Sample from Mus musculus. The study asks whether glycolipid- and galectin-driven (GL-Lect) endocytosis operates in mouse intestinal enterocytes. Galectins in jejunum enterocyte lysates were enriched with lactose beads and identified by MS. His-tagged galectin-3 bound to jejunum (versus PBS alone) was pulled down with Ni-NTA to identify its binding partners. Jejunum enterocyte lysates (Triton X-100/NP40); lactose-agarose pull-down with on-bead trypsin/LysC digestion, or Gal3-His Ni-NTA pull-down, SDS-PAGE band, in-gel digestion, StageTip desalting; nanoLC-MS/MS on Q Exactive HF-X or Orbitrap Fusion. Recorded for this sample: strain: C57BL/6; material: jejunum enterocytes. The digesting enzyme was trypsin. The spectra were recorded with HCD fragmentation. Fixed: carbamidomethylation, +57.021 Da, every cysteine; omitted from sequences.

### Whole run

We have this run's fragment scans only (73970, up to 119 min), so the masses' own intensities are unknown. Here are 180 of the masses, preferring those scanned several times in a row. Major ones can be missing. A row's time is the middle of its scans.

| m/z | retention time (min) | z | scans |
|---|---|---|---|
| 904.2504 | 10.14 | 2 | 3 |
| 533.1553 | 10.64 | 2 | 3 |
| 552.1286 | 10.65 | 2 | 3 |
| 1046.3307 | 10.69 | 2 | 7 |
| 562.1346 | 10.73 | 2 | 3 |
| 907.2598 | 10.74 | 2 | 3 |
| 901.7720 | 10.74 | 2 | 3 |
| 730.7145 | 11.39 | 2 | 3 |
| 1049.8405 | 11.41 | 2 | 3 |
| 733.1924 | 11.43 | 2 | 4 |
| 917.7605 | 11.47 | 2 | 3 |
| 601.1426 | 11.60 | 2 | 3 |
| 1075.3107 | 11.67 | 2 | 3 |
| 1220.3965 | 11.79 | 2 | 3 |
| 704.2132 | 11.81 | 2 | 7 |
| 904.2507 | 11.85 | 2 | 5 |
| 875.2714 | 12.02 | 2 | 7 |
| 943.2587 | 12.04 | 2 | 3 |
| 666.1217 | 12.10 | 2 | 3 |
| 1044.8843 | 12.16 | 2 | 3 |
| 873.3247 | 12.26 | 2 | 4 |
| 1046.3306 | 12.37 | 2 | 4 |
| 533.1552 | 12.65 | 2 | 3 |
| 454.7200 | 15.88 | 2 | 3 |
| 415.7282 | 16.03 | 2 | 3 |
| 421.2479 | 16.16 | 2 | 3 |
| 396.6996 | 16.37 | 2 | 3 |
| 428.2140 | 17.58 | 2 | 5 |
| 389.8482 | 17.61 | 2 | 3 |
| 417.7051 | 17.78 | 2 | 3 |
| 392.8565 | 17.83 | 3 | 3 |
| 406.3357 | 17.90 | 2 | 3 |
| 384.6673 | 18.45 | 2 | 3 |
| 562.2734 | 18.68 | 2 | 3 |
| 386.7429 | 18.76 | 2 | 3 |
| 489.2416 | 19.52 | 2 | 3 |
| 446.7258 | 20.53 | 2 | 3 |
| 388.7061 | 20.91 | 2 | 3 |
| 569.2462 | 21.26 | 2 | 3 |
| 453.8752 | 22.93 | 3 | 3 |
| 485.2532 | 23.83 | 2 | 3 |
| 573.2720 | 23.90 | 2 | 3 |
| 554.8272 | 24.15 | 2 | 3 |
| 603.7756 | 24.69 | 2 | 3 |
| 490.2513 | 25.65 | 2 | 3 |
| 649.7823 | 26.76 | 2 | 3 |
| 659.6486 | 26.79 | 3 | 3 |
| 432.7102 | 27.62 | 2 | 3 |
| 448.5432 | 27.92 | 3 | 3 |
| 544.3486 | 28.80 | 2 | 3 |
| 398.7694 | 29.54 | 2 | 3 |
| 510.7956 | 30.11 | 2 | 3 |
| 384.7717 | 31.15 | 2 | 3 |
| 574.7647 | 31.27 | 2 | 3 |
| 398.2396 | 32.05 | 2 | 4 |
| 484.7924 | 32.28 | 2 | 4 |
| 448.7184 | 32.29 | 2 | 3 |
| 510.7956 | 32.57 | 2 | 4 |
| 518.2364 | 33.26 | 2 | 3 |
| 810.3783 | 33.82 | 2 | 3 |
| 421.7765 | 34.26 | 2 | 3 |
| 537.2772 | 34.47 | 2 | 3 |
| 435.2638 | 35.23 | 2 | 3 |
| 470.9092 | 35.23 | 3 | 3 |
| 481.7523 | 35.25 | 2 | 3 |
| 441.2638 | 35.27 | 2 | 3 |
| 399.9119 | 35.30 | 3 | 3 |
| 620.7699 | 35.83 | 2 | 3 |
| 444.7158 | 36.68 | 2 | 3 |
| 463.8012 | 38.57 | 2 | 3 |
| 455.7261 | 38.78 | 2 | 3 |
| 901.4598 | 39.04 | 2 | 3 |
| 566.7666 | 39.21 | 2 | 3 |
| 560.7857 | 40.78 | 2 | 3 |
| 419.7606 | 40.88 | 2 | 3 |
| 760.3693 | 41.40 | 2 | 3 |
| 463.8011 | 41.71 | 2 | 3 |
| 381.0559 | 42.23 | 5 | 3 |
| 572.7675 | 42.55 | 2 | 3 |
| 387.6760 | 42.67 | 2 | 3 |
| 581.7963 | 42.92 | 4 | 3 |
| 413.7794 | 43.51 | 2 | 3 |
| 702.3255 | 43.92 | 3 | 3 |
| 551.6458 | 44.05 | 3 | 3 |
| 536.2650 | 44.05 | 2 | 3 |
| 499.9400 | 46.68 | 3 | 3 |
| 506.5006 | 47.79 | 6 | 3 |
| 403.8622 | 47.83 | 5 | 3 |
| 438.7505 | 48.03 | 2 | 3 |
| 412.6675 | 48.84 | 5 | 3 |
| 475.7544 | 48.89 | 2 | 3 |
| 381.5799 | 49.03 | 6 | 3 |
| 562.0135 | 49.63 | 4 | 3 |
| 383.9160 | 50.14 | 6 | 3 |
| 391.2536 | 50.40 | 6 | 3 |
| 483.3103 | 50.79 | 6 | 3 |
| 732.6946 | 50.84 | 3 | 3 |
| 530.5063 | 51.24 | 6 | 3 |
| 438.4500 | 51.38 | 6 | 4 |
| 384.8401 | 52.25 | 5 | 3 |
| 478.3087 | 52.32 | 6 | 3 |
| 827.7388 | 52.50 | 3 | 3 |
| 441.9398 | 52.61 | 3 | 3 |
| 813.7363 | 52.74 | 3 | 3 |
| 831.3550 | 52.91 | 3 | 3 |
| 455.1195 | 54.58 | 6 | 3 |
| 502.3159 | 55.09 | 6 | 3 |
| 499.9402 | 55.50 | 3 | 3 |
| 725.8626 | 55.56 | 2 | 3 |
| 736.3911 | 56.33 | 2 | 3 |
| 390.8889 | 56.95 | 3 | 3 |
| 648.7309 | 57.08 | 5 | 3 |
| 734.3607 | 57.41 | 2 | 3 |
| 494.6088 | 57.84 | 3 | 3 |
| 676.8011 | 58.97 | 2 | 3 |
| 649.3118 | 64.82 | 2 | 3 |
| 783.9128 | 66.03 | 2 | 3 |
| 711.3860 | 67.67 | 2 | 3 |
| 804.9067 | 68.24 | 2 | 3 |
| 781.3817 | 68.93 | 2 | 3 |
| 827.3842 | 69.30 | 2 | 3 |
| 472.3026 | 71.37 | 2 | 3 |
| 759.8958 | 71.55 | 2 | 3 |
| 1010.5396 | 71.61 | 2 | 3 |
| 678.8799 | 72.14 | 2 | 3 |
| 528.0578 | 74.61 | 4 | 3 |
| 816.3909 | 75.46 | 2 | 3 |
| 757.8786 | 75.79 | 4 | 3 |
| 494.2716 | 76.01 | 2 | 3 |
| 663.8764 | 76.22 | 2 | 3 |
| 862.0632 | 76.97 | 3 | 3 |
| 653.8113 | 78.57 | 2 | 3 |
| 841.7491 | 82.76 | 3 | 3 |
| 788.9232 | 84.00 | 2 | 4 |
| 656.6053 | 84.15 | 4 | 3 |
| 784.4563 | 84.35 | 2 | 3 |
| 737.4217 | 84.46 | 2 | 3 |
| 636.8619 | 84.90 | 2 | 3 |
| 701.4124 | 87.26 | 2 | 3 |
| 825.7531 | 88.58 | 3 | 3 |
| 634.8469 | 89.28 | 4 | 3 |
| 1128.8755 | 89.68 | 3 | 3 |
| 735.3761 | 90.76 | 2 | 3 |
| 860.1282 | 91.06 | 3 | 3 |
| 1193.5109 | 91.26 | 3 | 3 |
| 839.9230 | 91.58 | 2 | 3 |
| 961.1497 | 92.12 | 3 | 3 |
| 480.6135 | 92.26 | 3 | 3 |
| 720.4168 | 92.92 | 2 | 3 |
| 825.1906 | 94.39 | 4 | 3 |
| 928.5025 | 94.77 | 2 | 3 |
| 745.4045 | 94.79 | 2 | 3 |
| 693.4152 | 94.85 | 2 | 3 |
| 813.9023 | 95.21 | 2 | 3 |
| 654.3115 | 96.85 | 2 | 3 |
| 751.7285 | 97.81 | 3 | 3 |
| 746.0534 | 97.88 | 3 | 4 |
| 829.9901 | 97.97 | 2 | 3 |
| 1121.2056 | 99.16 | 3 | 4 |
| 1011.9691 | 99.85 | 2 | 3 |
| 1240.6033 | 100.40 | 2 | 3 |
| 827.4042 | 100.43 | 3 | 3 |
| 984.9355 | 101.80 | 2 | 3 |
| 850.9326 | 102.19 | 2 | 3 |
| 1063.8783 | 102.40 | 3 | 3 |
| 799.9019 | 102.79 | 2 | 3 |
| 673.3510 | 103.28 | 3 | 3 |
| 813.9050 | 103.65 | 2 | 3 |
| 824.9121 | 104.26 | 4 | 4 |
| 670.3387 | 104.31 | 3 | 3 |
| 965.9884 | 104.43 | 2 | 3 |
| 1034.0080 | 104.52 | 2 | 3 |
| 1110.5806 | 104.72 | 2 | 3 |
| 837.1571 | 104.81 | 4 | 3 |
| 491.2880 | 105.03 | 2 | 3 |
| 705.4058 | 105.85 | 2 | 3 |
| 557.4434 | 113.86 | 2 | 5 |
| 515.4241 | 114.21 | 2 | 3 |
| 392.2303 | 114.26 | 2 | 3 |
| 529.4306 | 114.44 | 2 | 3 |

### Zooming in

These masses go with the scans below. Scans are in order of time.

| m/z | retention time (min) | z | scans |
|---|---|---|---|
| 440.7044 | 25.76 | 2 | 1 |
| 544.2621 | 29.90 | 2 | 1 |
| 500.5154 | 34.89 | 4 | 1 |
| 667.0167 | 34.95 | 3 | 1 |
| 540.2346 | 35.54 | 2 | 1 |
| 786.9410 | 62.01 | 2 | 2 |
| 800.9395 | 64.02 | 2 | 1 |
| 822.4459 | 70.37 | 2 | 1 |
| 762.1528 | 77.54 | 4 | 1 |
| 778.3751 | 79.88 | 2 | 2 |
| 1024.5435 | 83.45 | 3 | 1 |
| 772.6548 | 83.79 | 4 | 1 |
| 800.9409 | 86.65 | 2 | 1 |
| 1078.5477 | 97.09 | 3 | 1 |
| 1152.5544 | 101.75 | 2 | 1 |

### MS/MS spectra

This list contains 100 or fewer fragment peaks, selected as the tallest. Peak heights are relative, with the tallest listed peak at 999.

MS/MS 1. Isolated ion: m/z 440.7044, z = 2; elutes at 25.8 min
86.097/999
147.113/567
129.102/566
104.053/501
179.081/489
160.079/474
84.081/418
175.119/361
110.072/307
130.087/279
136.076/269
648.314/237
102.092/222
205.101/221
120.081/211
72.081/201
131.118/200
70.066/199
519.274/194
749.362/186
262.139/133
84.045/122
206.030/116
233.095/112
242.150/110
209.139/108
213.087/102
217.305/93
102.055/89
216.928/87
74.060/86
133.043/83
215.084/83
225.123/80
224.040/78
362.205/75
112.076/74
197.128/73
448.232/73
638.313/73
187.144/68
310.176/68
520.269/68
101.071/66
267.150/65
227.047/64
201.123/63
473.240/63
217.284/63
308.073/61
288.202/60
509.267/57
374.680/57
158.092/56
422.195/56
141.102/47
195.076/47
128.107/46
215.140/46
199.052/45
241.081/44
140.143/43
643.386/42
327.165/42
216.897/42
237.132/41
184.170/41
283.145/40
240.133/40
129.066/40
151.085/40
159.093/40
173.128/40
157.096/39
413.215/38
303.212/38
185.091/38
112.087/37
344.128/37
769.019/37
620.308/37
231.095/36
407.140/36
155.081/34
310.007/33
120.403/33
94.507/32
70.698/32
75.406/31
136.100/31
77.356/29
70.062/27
Marked peaks:
* 74.060 = T immonium
* 84.045 = E-18 immonium
* 86.097 = L/I immonium
* 102.055 = E immonium
* 104.053 = M immonium
* 112.087 = R-17 immonium
* 133.043 = C(cam) immonium
* 158.092 = y1-17
* 175.119 = y1
* 205.101 = a2
* 215.084 = b2-18
* 233.095 = b2
* 288.202 = y2
* 344.128 = b3-18
* 448.232 = y3
* 519.274 = y4
* 648.314 = y5
* 749.362 = y6
Match: MTEACIR 99%

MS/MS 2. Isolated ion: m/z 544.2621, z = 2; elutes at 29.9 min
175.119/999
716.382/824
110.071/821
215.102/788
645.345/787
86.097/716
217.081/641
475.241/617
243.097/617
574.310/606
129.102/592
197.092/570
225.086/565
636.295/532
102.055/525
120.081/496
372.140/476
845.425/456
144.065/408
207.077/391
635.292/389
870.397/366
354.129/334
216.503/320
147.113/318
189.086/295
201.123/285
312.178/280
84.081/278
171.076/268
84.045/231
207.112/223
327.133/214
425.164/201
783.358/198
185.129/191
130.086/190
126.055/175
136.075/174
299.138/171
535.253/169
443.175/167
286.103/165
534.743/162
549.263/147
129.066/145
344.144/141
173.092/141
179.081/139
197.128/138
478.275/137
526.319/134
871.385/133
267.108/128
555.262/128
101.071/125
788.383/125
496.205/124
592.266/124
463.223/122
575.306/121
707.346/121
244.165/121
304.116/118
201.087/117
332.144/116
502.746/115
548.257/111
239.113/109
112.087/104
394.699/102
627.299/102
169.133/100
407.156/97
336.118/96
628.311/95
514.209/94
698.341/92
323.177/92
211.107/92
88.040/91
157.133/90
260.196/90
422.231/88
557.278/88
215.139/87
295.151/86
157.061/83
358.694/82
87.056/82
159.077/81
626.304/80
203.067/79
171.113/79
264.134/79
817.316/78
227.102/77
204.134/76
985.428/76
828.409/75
Marked peaks:
* 84.045 = E-18 immonium
* 102.055 = E immonium
* 110.071 = H immonium
* 112.087 = R-17 immonium
* 136.075 = Y immonium
* 144.065 = a1
* 171.113 = internal AV
* 173.092 = internal AE-28
* 175.119 = y1
* 201.087 = internal AE
* 215.102 = a2
* 225.086 = b2-18
* 243.097 = b2
* 295.151 = y2-17
* 312.178 = y2
* 323.177 = y5^2+
* 344.144 = a3
* 354.129 = b3-18
* 358.694 = y6^2+
* 372.140 = b3
* 425.164 = b4-18
* 443.175 = b4
* 475.241 = y3
* 496.205 = b5-18
* 514.209 = b5
* 535.253 = precursor-18^2+
* 557.278 = y4-17
* 574.310 = y4
* 645.345 = y5
* 716.382 = y6
* 845.425 = y7
Match: [+42.0106]-EAEAAVYHR 55%

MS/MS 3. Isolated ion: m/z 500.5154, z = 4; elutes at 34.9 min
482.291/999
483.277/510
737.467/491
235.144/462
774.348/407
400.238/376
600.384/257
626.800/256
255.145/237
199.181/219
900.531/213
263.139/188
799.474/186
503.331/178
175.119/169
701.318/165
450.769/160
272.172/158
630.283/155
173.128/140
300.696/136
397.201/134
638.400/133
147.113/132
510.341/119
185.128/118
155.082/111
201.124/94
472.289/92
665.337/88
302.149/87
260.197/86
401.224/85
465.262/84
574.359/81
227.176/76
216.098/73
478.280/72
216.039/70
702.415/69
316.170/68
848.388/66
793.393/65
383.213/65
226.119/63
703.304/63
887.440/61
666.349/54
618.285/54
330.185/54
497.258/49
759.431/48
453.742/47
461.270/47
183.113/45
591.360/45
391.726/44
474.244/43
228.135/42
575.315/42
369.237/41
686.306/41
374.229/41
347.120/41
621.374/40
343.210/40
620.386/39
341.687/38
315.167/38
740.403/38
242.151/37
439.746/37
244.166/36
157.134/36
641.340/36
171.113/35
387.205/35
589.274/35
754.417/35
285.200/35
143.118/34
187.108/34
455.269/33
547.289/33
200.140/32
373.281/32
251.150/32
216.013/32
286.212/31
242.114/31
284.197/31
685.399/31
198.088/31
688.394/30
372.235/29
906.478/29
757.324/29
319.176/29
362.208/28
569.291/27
Marked peaks:
* 147.113 = y1
* 200.140 = y3-17^2+
* 300.696 = y5^2+
* 374.229 = y6^2+
* 397.201 = b6^2+
* 453.742 = b7^2+
* 497.258 = b8^2+
* 503.331 = y4
* 547.289 = y10^2+
* 569.291 = b10^2+
* 600.384 = y5
* 618.285 = b11-17^2+
* 626.800 = b11^2+
* 665.337 = b5
* 793.393 = b6
* 906.478 = b7
Match: IEREHQISSGDFPSLRK 99%
Further peaks fit a co-eluting peptide: VYVQHLLK [z=2] - y2 260.197, b2 263.139, b3 362.208, y3 373.281, y4 510.341, y5 638.400, y6 737.467, y7 900.531

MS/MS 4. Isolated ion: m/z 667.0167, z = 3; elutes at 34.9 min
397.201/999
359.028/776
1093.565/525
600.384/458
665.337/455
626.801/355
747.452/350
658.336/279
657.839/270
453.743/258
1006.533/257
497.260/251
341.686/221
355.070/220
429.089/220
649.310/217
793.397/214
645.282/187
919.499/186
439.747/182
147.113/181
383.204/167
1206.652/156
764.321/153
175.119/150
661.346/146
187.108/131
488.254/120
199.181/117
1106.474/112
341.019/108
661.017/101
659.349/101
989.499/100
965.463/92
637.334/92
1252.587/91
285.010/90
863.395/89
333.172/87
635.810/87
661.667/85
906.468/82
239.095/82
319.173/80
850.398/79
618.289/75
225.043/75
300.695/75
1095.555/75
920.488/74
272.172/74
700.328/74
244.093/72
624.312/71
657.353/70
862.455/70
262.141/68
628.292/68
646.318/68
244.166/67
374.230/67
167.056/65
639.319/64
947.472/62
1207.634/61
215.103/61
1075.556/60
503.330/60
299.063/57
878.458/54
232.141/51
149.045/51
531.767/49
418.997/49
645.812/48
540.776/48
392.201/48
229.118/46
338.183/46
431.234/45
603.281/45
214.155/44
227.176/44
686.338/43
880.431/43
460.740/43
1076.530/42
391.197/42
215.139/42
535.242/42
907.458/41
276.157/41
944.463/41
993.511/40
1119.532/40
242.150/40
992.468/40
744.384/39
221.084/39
The same neutral mass as scan 3, in a different charge state and at about the same time. Shared peaks include scan 3's b7^2+, b8^2+, b11^2+, y1, y4, y5, y5^2+ and y6^2+.
Marked peaks:
* 147.113 = y1
* 214.155 = internal QI-28
* 215.139 = a2
* 242.150 = internal QI
* 300.695 = y5^2+
* 333.172 = b5^2+
* 374.230 = y6^2+
* 397.201 = b6^2+
* 453.743 = b7^2+
* 488.254 = b8-18^2+
* 497.260 = b8^2+
* 503.330 = y4
* 531.767 = b9-18^2+
* 540.776 = b9^2+
* 600.384 = y5
* 618.289 = b11-17^2+
* 626.801 = b11^2+
* 659.349 = y12-17^2+
* 661.017 = precursor-18^3+
* 661.346 = precursor-17^3+
* 665.337 = b5
* 700.328 = b12^2+
* 747.452 = y6
* 793.397 = b6
* 919.499 = y8
* 989.499 = y9-17
* 993.511 = b8
* 1006.533 = y9
* 1075.556 = y10-18
* 1076.530 = y10-17
* 1093.565 = y10
* 1206.652 = y11
* 1252.587 = b11
Match: IEREHQISSGDFPSLRK 99%

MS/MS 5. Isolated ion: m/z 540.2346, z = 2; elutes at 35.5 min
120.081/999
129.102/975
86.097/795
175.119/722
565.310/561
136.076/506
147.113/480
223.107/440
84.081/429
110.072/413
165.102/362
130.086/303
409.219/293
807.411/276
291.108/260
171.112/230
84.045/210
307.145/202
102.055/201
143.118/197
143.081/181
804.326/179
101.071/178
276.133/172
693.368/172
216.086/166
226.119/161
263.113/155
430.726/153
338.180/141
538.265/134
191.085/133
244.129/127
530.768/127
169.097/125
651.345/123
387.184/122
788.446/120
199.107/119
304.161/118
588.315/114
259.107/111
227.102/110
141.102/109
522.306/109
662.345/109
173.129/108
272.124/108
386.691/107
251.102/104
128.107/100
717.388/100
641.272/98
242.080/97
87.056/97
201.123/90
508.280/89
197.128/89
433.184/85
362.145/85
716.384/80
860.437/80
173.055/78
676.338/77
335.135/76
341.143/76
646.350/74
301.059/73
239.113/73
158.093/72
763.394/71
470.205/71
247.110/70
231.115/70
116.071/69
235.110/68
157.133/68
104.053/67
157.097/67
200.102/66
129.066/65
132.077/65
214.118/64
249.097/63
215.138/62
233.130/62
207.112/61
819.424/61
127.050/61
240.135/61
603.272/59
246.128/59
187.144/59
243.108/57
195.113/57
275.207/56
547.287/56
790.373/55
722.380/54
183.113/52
Marked peaks:
* 84.045 = Q-17 immonium
* 84.081 = K-17 immonium
* 87.056 = N immonium
* 101.071 = Q immonium
* 120.081 = F immonium
* 129.102 = y1-18
* 130.086 = y1-17
* 136.076 = Y immonium
* 147.113 = y1
* 259.107 = b2-17
* 276.133 = b2
* 307.145 = y2
* 470.205 = y3
* 641.272 = y5
* 804.326 = y6
Match: FQYGNYCK 55%

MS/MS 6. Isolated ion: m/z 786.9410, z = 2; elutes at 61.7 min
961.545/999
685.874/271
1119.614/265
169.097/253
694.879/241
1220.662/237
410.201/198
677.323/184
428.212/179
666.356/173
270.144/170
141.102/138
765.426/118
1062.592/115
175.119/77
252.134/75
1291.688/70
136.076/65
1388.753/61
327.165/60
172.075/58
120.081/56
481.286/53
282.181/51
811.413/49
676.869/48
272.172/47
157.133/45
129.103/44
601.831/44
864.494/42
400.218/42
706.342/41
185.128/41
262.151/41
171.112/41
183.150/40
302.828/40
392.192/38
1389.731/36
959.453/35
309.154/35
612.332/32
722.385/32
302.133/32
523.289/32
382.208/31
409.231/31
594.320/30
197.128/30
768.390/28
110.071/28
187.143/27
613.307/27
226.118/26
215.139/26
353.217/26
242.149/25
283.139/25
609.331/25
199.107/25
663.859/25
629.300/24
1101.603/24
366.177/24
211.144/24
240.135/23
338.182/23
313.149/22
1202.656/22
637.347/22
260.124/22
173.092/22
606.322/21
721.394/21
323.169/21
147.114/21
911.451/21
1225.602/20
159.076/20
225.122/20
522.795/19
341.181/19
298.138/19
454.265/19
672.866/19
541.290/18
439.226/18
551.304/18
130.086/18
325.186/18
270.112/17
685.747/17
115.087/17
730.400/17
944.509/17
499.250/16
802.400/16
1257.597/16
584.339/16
Marked peaks:
* 136.076 = Y immonium
* 141.102 = internal AP-28
* 157.133 = a2
* 159.076 = internal TG
* 169.097 = internal AP
* 171.112 = internal GL
* 173.092 = internal AT
* 175.119 = y1
* 185.128 = b2
* 187.143 = internal LT-28
* 197.128 = internal PV
* 199.107 = internal TP
* 215.139 = internal LT
* 240.135 = internal APA
* 252.134 = internal PAT-18
* 260.124 = internal TGT
* 270.144 = internal PAT
* 282.181 = b3
* 327.165 = internal PATG
* 338.182 = y2
* 341.181 = internal APAT
* 353.217 = b4
* 428.212 = internal PATGT
* 439.226 = y3
* 454.265 = b5
* 522.795 = y10-18^2+
* 523.289 = y10-17^2+
* 551.304 = y11-18^2+
* 584.339 = a7
* 594.320 = b7-18
* 601.831 = y12-18^2+
* 609.331 = y5
* 612.332 = b7
* 637.347 = y13-18^2+
* 666.356 = y6
* 685.874 = y14-18^2+
* 694.879 = y14^2+
* 721.394 = y15-18^2+
* 730.400 = y15^2+
* 765.426 = y7
* 864.494 = y8
* 944.509 = y9-17
* 961.545 = y9
* 1062.592 = y10
* 1101.603 = y11-18
* 1119.614 = y11
* 1202.656 = y12-18
* 1220.662 = y12
* 1291.688 = y13
* 1388.753 = y14
Match: LAPATGTPVVGGLTYR 99%

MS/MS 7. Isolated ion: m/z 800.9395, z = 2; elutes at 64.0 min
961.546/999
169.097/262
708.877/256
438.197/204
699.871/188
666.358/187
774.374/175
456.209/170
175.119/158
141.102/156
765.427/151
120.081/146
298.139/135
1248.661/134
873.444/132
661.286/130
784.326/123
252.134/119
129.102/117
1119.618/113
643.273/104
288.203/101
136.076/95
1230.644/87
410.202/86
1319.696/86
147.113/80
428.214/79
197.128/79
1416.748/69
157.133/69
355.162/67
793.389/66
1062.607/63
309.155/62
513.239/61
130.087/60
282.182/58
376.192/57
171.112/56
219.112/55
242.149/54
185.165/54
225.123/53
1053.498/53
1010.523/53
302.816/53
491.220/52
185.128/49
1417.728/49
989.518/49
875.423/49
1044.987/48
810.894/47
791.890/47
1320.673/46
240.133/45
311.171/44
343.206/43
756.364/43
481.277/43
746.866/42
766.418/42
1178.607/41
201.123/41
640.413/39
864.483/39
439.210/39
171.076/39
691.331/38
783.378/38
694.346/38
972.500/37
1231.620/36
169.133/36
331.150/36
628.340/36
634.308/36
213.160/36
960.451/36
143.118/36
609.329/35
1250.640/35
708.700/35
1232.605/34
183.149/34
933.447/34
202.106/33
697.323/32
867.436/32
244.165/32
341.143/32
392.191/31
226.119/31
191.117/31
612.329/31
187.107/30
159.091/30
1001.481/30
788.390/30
Against scan 6, this peptide measures about 28.00 Da heavier. Recurring here: that scan's b2, b3, y1, y5, y6, y7, y9 and y11. Shifted by that mass, divided by the ion's charge: scan 6's y12 to 1248.661, y13 to 1319.696, y14 to 1416.748, y14^2+ to 708.877.
Marked peaks:
* 136.076 = Y immonium
* 157.133 = a2
* 175.119 = y1
* 185.128 = b2
* 240.133 = internal APA
* 282.182 = b3
* 298.139 = internal PAT[+27.9949]
* 355.162 = internal PAT[+27.9949]G
* 456.209 = internal PAT[+27.9949]GT
* 481.277 = y9^2+
* 609.329 = y5
* 666.358 = y6
* 699.871 = y14-18^2+
* 708.877 = y14^2+
* 765.427 = y7
* 961.546 = y9
* 1119.618 = y11
* 1230.644 = y12-18
* 1231.620 = y12-17
* 1248.661 = y12
* 1319.696 = y13
* 1416.748 = y14
Match: LAPAT[+27.9949]GTPVVGGLTYR 90%

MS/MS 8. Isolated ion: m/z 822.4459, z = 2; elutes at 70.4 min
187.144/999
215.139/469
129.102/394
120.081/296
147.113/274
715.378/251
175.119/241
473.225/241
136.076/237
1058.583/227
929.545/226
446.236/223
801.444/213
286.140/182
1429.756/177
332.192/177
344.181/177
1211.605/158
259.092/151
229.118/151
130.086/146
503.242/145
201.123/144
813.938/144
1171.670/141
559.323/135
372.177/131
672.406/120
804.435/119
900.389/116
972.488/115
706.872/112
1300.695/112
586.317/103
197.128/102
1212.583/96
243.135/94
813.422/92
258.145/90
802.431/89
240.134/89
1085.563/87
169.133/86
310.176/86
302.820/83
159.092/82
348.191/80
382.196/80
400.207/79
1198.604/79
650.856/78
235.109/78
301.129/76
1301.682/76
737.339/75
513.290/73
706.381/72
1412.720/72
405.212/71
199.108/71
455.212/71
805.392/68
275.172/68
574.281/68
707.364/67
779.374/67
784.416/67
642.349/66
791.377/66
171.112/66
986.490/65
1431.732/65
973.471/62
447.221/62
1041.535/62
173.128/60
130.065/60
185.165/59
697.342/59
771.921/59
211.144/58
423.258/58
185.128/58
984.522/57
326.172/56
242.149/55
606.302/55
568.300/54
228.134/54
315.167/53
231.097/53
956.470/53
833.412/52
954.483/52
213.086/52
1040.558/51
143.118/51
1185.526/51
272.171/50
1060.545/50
Marked peaks:
* 129.102 = y1-18
* 130.086 = y1-17
* 147.113 = y1
* 187.144 = a2
* 197.128 = b2-18
* 215.139 = b2
* 228.134 = internal LN
* 231.097 = internal EE-28
* 243.135 = internal IE
* 258.145 = y2-17
* 259.092 = internal EE
* 275.172 = y2
* 315.167 = y3-17
* 326.172 = b3-18
* 332.192 = y3
* 344.181 = b3
* 372.177 = internal IEE
* 446.236 = y4
* 455.212 = b4-18
* 473.225 = b4
* 559.323 = y5
* 568.300 = b5-18
* 642.349 = y11-17^2+
* 650.856 = y11^2+
* 672.406 = y6
* 697.342 = b6-18
* 706.381 = y12-18^2+
* 706.872 = y12-17^2+
* 715.378 = y12^2+
* 771.921 = y13^2+
* 784.416 = y7-17
* 801.444 = y7
* 813.938 = precursor-17^2+
* 929.545 = y8
* 954.483 = b8-18
* 972.488 = b8
* 1058.583 = y9
* 1085.563 = b9
* 1171.670 = y10
* 1300.695 = y11
* 1412.720 = y12-17
* 1429.756 = y12
Match: TIEELEKELLNGQK 99%

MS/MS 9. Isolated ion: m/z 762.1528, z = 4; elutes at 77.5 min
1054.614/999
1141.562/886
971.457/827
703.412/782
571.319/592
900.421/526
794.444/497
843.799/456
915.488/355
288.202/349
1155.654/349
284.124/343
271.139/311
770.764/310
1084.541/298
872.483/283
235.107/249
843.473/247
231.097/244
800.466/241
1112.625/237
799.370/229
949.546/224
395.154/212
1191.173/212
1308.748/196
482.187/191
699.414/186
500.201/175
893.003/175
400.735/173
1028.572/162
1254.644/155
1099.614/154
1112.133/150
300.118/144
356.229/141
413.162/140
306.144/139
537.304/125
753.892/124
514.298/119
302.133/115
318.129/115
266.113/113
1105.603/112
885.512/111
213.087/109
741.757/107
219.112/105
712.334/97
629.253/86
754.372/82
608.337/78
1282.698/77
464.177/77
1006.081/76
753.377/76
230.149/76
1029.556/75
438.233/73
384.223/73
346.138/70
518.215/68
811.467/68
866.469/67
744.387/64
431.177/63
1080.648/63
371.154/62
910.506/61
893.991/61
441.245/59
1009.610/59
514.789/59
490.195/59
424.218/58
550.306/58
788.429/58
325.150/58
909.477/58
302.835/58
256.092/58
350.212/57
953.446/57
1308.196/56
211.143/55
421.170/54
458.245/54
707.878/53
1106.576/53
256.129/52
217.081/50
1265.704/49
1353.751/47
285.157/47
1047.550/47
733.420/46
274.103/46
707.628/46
Marked peaks:
* 211.143 = internal PI
* 213.087 = internal DP
* 217.081 = internal ES
* 219.112 = internal FA
* 230.149 = internal TK
* 231.097 = internal TE
* 235.107 = internal SF
* 256.092 = internal ASD-18
* 274.103 = internal ASD
* 284.124 = b3-18
* 288.202 = y2
* 300.118 = internal SDP
* 302.133 = b3
* 306.144 = internal SFA
* 318.129 = internal TES
* 350.212 = y6^2+
* 371.154 = internal ASDP
* 384.223 = internal TKGP
* 400.735 = y7^2+
* 413.162 = b4-18
* 421.170 = internal FASD
* 431.177 = b4
* 458.245 = y8^2+
* 500.201 = b5-18
* 514.298 = y4
* 514.789 = y9^2+
* 518.215 = b5
* 550.306 = y10^2+
* 571.319 = y5
* 699.414 = y6
* 703.412 = y19^3+
* 733.420 = y14^2+
* 741.757 = y20^3+
* 770.764 = y21^3+
* 794.444 = y22^3+
* 800.466 = y7
* 811.467 = y15^2+
* 843.473 = y23^3+
* 872.483 = y24^3+
* 893.003 = y16^2+
* 915.488 = y8
* 949.546 = y17^2+
* 1006.081 = y18^2+
* 1028.572 = y9
* 1054.614 = y19^2+
* 1099.614 = y10
* 1112.133 = y20^2+
* 1112.625 = y20^2+ iso1
* 1155.654 = y21^2+
* 1191.173 = y22^2+
* 1308.196 = y24^2+
Match: EATESFASDPILYRPVAVALDTKGPEIR 98%

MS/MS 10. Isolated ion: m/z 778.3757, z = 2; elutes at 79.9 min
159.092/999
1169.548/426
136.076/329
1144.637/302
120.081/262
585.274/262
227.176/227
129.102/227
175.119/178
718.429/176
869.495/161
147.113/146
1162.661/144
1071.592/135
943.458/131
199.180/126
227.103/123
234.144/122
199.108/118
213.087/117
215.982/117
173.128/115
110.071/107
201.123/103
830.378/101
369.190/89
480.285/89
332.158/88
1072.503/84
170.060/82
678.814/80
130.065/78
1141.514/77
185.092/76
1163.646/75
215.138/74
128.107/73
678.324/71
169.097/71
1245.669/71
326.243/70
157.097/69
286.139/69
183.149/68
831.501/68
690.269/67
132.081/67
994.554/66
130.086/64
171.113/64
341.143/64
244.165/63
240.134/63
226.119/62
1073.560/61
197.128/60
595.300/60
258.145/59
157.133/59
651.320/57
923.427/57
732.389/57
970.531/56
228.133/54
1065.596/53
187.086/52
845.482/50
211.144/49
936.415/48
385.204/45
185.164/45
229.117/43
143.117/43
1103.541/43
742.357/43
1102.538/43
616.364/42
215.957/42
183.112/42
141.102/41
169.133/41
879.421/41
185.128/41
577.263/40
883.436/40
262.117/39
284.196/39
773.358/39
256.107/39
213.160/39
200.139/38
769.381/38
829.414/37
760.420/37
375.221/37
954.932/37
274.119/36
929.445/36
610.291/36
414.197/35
Marked peaks:
* 120.081 = F immonium
* 129.102 = y1-18
* 130.086 = y1-17
* 147.113 = y1
* 159.092 = W immonium
* 173.128 = a2
* 183.112 = b2-18
* 201.123 = b2
* 234.144 = y2
* 341.143 = internal PEN
* 369.190 = b3-18
* 480.285 = y4
* 585.274 = y10^2+
* 595.300 = y5
* 678.324 = y11^2+
* 690.269 = internal PENSFD
* 769.381 = precursor-18^2+
* 829.414 = y7
* 943.458 = y8
* 1072.503 = y9
* 1169.548 = y10
Match: ISWPENSFDFVSK 99%

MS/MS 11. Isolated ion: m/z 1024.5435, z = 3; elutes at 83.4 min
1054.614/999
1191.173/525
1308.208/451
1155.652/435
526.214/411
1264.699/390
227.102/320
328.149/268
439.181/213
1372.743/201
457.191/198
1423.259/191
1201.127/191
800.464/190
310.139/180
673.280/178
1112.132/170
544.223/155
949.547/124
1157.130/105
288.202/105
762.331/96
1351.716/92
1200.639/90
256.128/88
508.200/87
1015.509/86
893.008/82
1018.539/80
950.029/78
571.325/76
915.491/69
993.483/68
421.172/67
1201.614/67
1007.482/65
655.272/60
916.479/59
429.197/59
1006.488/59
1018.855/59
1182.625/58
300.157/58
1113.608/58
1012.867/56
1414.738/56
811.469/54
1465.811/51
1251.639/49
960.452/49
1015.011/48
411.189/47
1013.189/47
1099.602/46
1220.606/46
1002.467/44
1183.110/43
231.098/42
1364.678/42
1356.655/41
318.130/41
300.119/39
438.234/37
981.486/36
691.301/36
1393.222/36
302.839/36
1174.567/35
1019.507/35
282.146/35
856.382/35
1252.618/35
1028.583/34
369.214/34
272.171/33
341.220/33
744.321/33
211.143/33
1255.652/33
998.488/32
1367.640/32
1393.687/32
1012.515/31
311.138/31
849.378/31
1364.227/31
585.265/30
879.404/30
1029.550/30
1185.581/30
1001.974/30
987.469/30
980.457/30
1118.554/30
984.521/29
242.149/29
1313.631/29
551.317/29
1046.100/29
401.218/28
Relative to scan 9, the neutral mass is about 26.03 Da heavier. The peaks in common include that scan's y15^2+, y16^2+, y17^2+, y19^2+, y20^2+, y21^2+, y22^2+ and y24^2+.
Marked peaks:
* 211.143 = internal PI
* 227.102 = b2
* 231.098 = internal TE
* 242.149 = internal AVA
* 288.202 = y2
* 300.119 = internal SDP
* 300.157 = a3
* 310.139 = b3-18
* 318.130 = internal TES
* 328.149 = b3
* 341.220 = internal VAVA
* 421.172 = internal FASD
* 429.197 = a4
* 439.181 = b4-18
* 457.191 = b4
* 526.214 = b5-18
* 544.223 = b5
* 571.325 = y5
* 673.280 = b6-18
* 691.301 = b6
* 744.321 = b7-18
* 762.331 = b7
* 800.464 = y7
* 811.469 = y15^2+
* 849.378 = b8
* 893.008 = y16^2+
* 915.491 = y8
* 949.547 = y17^2+
* 1018.539 = precursor-18^3+
* 1018.855 = precursor-17^3+
* 1028.583 = y9
* 1046.100 = y19-17^2+
* 1054.614 = y19^2+
* 1099.602 = y10
* 1112.132 = y20^2+
* 1155.652 = y21^2+
* 1191.173 = y22^2+
* 1264.699 = y23^2+
* 1308.208 = y24^2+
* 1364.227 = y25-17^2+
* 1372.743 = y25^2+
* 1414.738 = y26-17^2+
* 1423.259 = y26^2+
* 1465.811 = y14
Match: [+26.0157]-EATESFASDPILYRPVAVALDTKGPEIR 90%

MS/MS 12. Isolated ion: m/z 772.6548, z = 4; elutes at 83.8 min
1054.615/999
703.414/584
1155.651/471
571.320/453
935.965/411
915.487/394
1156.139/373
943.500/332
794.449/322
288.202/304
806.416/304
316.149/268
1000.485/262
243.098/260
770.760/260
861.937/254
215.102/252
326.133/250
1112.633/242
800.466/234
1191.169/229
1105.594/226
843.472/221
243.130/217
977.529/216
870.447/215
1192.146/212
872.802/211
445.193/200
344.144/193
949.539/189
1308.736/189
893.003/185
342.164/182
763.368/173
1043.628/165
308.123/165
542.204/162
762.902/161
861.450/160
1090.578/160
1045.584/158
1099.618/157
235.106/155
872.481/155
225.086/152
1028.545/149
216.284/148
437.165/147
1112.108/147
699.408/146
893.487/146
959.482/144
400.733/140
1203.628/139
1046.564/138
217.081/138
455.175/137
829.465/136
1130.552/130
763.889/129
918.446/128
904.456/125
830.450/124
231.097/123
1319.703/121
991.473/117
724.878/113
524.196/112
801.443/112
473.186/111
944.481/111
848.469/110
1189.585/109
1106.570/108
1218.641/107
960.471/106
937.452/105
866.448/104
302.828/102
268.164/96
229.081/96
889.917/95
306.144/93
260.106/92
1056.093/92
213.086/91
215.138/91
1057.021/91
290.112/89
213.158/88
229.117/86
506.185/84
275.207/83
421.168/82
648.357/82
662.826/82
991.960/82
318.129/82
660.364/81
Against scan 9, this peptide measures about 42.01 Da heavier. The peaks in common include scan 9's y19^3+, y20^2+, y21^2+, y21^3+, y22^2+, y22^3+, y23^3+ and y24^3+. Shifted by that mass: scan 9's b3 to 344.144, b4 to 473.186.
Marked peaks:
* 213.086 = internal DP
* 215.102 = a2
* 217.081 = internal ES
* 225.086 = b2-18
* 229.117 = internal LD
* 231.097 = internal TE
* 235.106 = internal SF
* 243.098 = b2
* 268.164 = internal PVA
* 288.202 = y2
* 306.144 = internal SFA
* 316.149 = a3
* 318.129 = internal TES
* 326.133 = b3-18
* 344.144 = b3
* 400.733 = y7^2+
* 421.168 = internal FASD
* 445.193 = a4
* 455.175 = b4-18
* 473.186 = b4
* 542.204 = b5-18
* 571.320 = y5
* 699.408 = y6
* 703.414 = y19^3+
* 770.760 = y21^3+
* 794.449 = y22^3+
* 800.466 = y7
* 843.472 = y23^3+
* 872.481 = y24^3+
* 893.003 = y16^2+
* 915.487 = y8
* 949.539 = y17^2+
* 1054.615 = y19^2+
* 1099.618 = y10
* 1112.108 = y20^2+
* 1155.651 = y21^2+
* 1191.169 = y22^2+
Match: [+42.0106]-EATESFASDPILYRPVAVALDTKGPEIR 85%

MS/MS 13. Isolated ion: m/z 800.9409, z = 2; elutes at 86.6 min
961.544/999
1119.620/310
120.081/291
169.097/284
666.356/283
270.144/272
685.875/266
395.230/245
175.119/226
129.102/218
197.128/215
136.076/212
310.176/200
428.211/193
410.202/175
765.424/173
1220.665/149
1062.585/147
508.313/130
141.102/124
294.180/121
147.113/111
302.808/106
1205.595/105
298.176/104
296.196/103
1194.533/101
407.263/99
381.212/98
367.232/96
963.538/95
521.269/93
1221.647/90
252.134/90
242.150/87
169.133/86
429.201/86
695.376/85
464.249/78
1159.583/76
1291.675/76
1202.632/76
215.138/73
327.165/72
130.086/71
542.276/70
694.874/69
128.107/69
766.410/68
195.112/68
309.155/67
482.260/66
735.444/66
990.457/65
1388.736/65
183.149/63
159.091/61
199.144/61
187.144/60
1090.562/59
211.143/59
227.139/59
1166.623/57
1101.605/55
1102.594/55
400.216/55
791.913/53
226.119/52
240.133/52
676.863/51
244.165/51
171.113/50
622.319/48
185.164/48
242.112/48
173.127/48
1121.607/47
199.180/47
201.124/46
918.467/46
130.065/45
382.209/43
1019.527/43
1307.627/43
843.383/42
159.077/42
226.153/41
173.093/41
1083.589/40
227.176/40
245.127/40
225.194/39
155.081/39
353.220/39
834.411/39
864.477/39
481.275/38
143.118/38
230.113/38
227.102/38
The same precursor as scan 7, but 23 min later. A modification may sit on another residue here, which would move the fragments between the two sites. The peaks in common include that scan's y1, y6, y7, y9, y9^2+ and y11.
Marked peaks:
* 136.076 = Y immonium
* 175.119 = y1
* 195.112 = b2-18
* 230.113 = internal ATG
* 240.133 = internal APA
* 252.134 = internal PAT-18
* 270.144 = internal PAT
* 296.196 = internal PVV
* 298.176 = internal TPV
* 310.176 = b3
* 327.165 = internal PATG
* 353.220 = a4
* 381.212 = b4
* 428.211 = internal PATGT
* 464.249 = b5-18
* 481.275 = y9^2+
* 482.260 = b5
* 521.269 = b6-18
* 622.319 = b7-18
* 666.356 = y6
* 685.875 = y14-18^2+
* 694.874 = y14^2+
* 695.376 = y14^2+ iso1
* 765.424 = y7
* 961.544 = y9
* 1062.585 = y10
* 1101.605 = y11-18
* 1102.594 = y11-17
* 1119.620 = y11
* 1202.632 = y12-18
* 1220.665 = y12
* 1388.736 = y14
Match: [+27.9949]-LAPATGTPVVGGLTYR 85%

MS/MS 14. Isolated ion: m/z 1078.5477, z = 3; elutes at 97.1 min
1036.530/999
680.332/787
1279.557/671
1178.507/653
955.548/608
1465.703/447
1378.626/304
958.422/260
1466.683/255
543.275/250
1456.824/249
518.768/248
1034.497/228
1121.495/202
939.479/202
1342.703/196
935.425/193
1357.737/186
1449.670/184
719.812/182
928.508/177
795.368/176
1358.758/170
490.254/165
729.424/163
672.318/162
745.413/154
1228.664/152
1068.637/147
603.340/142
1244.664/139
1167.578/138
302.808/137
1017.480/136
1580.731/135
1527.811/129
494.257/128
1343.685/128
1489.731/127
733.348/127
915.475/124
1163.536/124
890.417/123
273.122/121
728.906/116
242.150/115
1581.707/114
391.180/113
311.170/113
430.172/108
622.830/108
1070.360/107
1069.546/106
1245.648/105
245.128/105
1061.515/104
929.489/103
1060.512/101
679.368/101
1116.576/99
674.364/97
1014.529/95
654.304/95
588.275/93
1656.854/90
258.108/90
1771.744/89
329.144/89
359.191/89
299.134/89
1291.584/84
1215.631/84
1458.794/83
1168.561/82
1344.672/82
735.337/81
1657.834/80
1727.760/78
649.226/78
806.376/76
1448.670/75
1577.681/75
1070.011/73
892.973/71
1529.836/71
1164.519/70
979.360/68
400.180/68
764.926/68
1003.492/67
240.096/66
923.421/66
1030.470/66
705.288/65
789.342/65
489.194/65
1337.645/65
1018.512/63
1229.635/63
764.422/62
Marked peaks:
* 242.150 = b3
* 245.128 = y2-17
* 329.144 = internal AEQ
* 400.180 = internal AEQA
* 622.830 = b12^2+
* 679.368 = b13^2+
* 680.332 = y6
* 728.906 = b14^2+
* 764.422 = b15^2+
* 764.926 = b15^2+ iso1
* 795.368 = y7
* 892.973 = b17^2+
* 928.508 = b18^2+
* 958.422 = y8
* 1121.495 = y9
* 1178.507 = y10
* 1244.664 = b12
* 1279.557 = y11
* 1357.737 = b13
* 1378.626 = y12
* 1449.670 = y13
* 1456.824 = b14
Match: AGLVGPELHEQLLVAEQAVTGYYDPFSSSR 90%
Further peaks fit a co-eluting peptide: NPVNYFAEVEQM[+15.9949]AFDPSNMPPGIEPSPDK [z=3] - b3 311.170, y3 359.191, y5 543.275, b5 588.275, y6 672.318, b7 806.376, b8 935.425, y9 939.479, b9 1034.497, y10 1036.530, b10 1163.536, b11 1291.584, y14 1465.703, y15 1580.731

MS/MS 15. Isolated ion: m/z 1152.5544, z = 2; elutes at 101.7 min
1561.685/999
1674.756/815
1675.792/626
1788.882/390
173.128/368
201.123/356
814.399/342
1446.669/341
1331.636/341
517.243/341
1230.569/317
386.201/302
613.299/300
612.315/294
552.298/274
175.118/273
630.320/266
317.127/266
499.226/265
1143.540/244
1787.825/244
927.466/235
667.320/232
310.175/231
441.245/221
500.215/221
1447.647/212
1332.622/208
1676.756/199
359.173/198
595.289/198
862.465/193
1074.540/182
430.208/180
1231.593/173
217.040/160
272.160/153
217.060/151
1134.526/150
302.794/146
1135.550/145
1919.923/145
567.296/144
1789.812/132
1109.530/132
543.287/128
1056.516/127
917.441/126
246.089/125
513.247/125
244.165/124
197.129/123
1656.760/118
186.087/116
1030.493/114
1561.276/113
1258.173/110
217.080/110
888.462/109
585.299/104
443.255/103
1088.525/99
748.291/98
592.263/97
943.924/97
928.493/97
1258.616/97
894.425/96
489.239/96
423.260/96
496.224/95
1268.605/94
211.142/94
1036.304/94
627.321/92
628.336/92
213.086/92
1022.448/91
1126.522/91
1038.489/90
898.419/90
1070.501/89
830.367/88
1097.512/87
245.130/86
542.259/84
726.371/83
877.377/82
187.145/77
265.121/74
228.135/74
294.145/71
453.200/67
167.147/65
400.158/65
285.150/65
Marked peaks:
* 173.128 = a2
* 186.087 = internal AN
* 201.123 = b2
* 217.080 = internal DT
* 244.165 = a3
* 245.130 = internal ML
* 246.089 = internal NM
* 272.160 = b3
* 310.175 = y2
* 317.127 = internal ANM
* 359.173 = internal NML
* 386.201 = b4
* 423.260 = y3
* 430.208 = internal ANML
* 499.226 = b5-18
* 500.215 = b5-17
* 517.243 = b5
* 552.298 = y4
* 612.315 = b6-18
* 613.299 = b6-17
* 630.320 = b6
* 667.320 = y5
* 726.371 = b7-17
* 814.399 = y6
* 894.425 = y15^2+
* 927.466 = y7
* 1038.489 = y8-18
* 1056.516 = y8
* 1126.522 = y9-17
* 1143.540 = y9
* 1230.569 = y10
* 1331.636 = y11
* 1446.669 = y12
* 1561.685 = y13
* 1656.760 = y14-18
* 1674.756 = y14
* 1787.825 = y15
Match: TVANMLIDDTSSEIFDELYK 99%

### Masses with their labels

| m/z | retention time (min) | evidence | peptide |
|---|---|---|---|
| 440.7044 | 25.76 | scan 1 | MTEACIR |
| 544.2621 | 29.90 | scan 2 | [+42.0106]-EAEAAVYHR (uncertain) |
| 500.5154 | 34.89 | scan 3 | IEREHQISSGDFPSLRK |
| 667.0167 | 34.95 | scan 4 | IEREHQISSGDFPSLRK |
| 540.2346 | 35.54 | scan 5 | FQYGNYCK (uncertain) |
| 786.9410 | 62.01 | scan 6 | LAPATGTPVVGGLTYR |
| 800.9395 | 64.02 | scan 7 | LAPAT[+27.9949]GTPVVGGLTYR |
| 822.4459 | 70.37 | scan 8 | TIEELEKELLNGQK |
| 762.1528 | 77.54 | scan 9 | EATESFASDPILYRPVAVALDTKGPEIR |
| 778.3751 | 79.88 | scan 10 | ISWPENSFDFVSK |
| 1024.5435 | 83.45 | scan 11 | [+26.0157]-EATESFASDPILYRPVAVALDTKGPEIR |
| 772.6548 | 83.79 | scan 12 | [+42.0106]-EATESFASDPILYRPVAVALDTKGPEIR |
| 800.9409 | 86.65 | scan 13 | [+27.9949]-LAPATGTPVVGGLTYR |
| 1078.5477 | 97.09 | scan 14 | AGLVGPELHEQLLVAEQAVTGYYDPFSSSR |
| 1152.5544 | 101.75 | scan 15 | TVANMLIDDTSSEIFDELYK |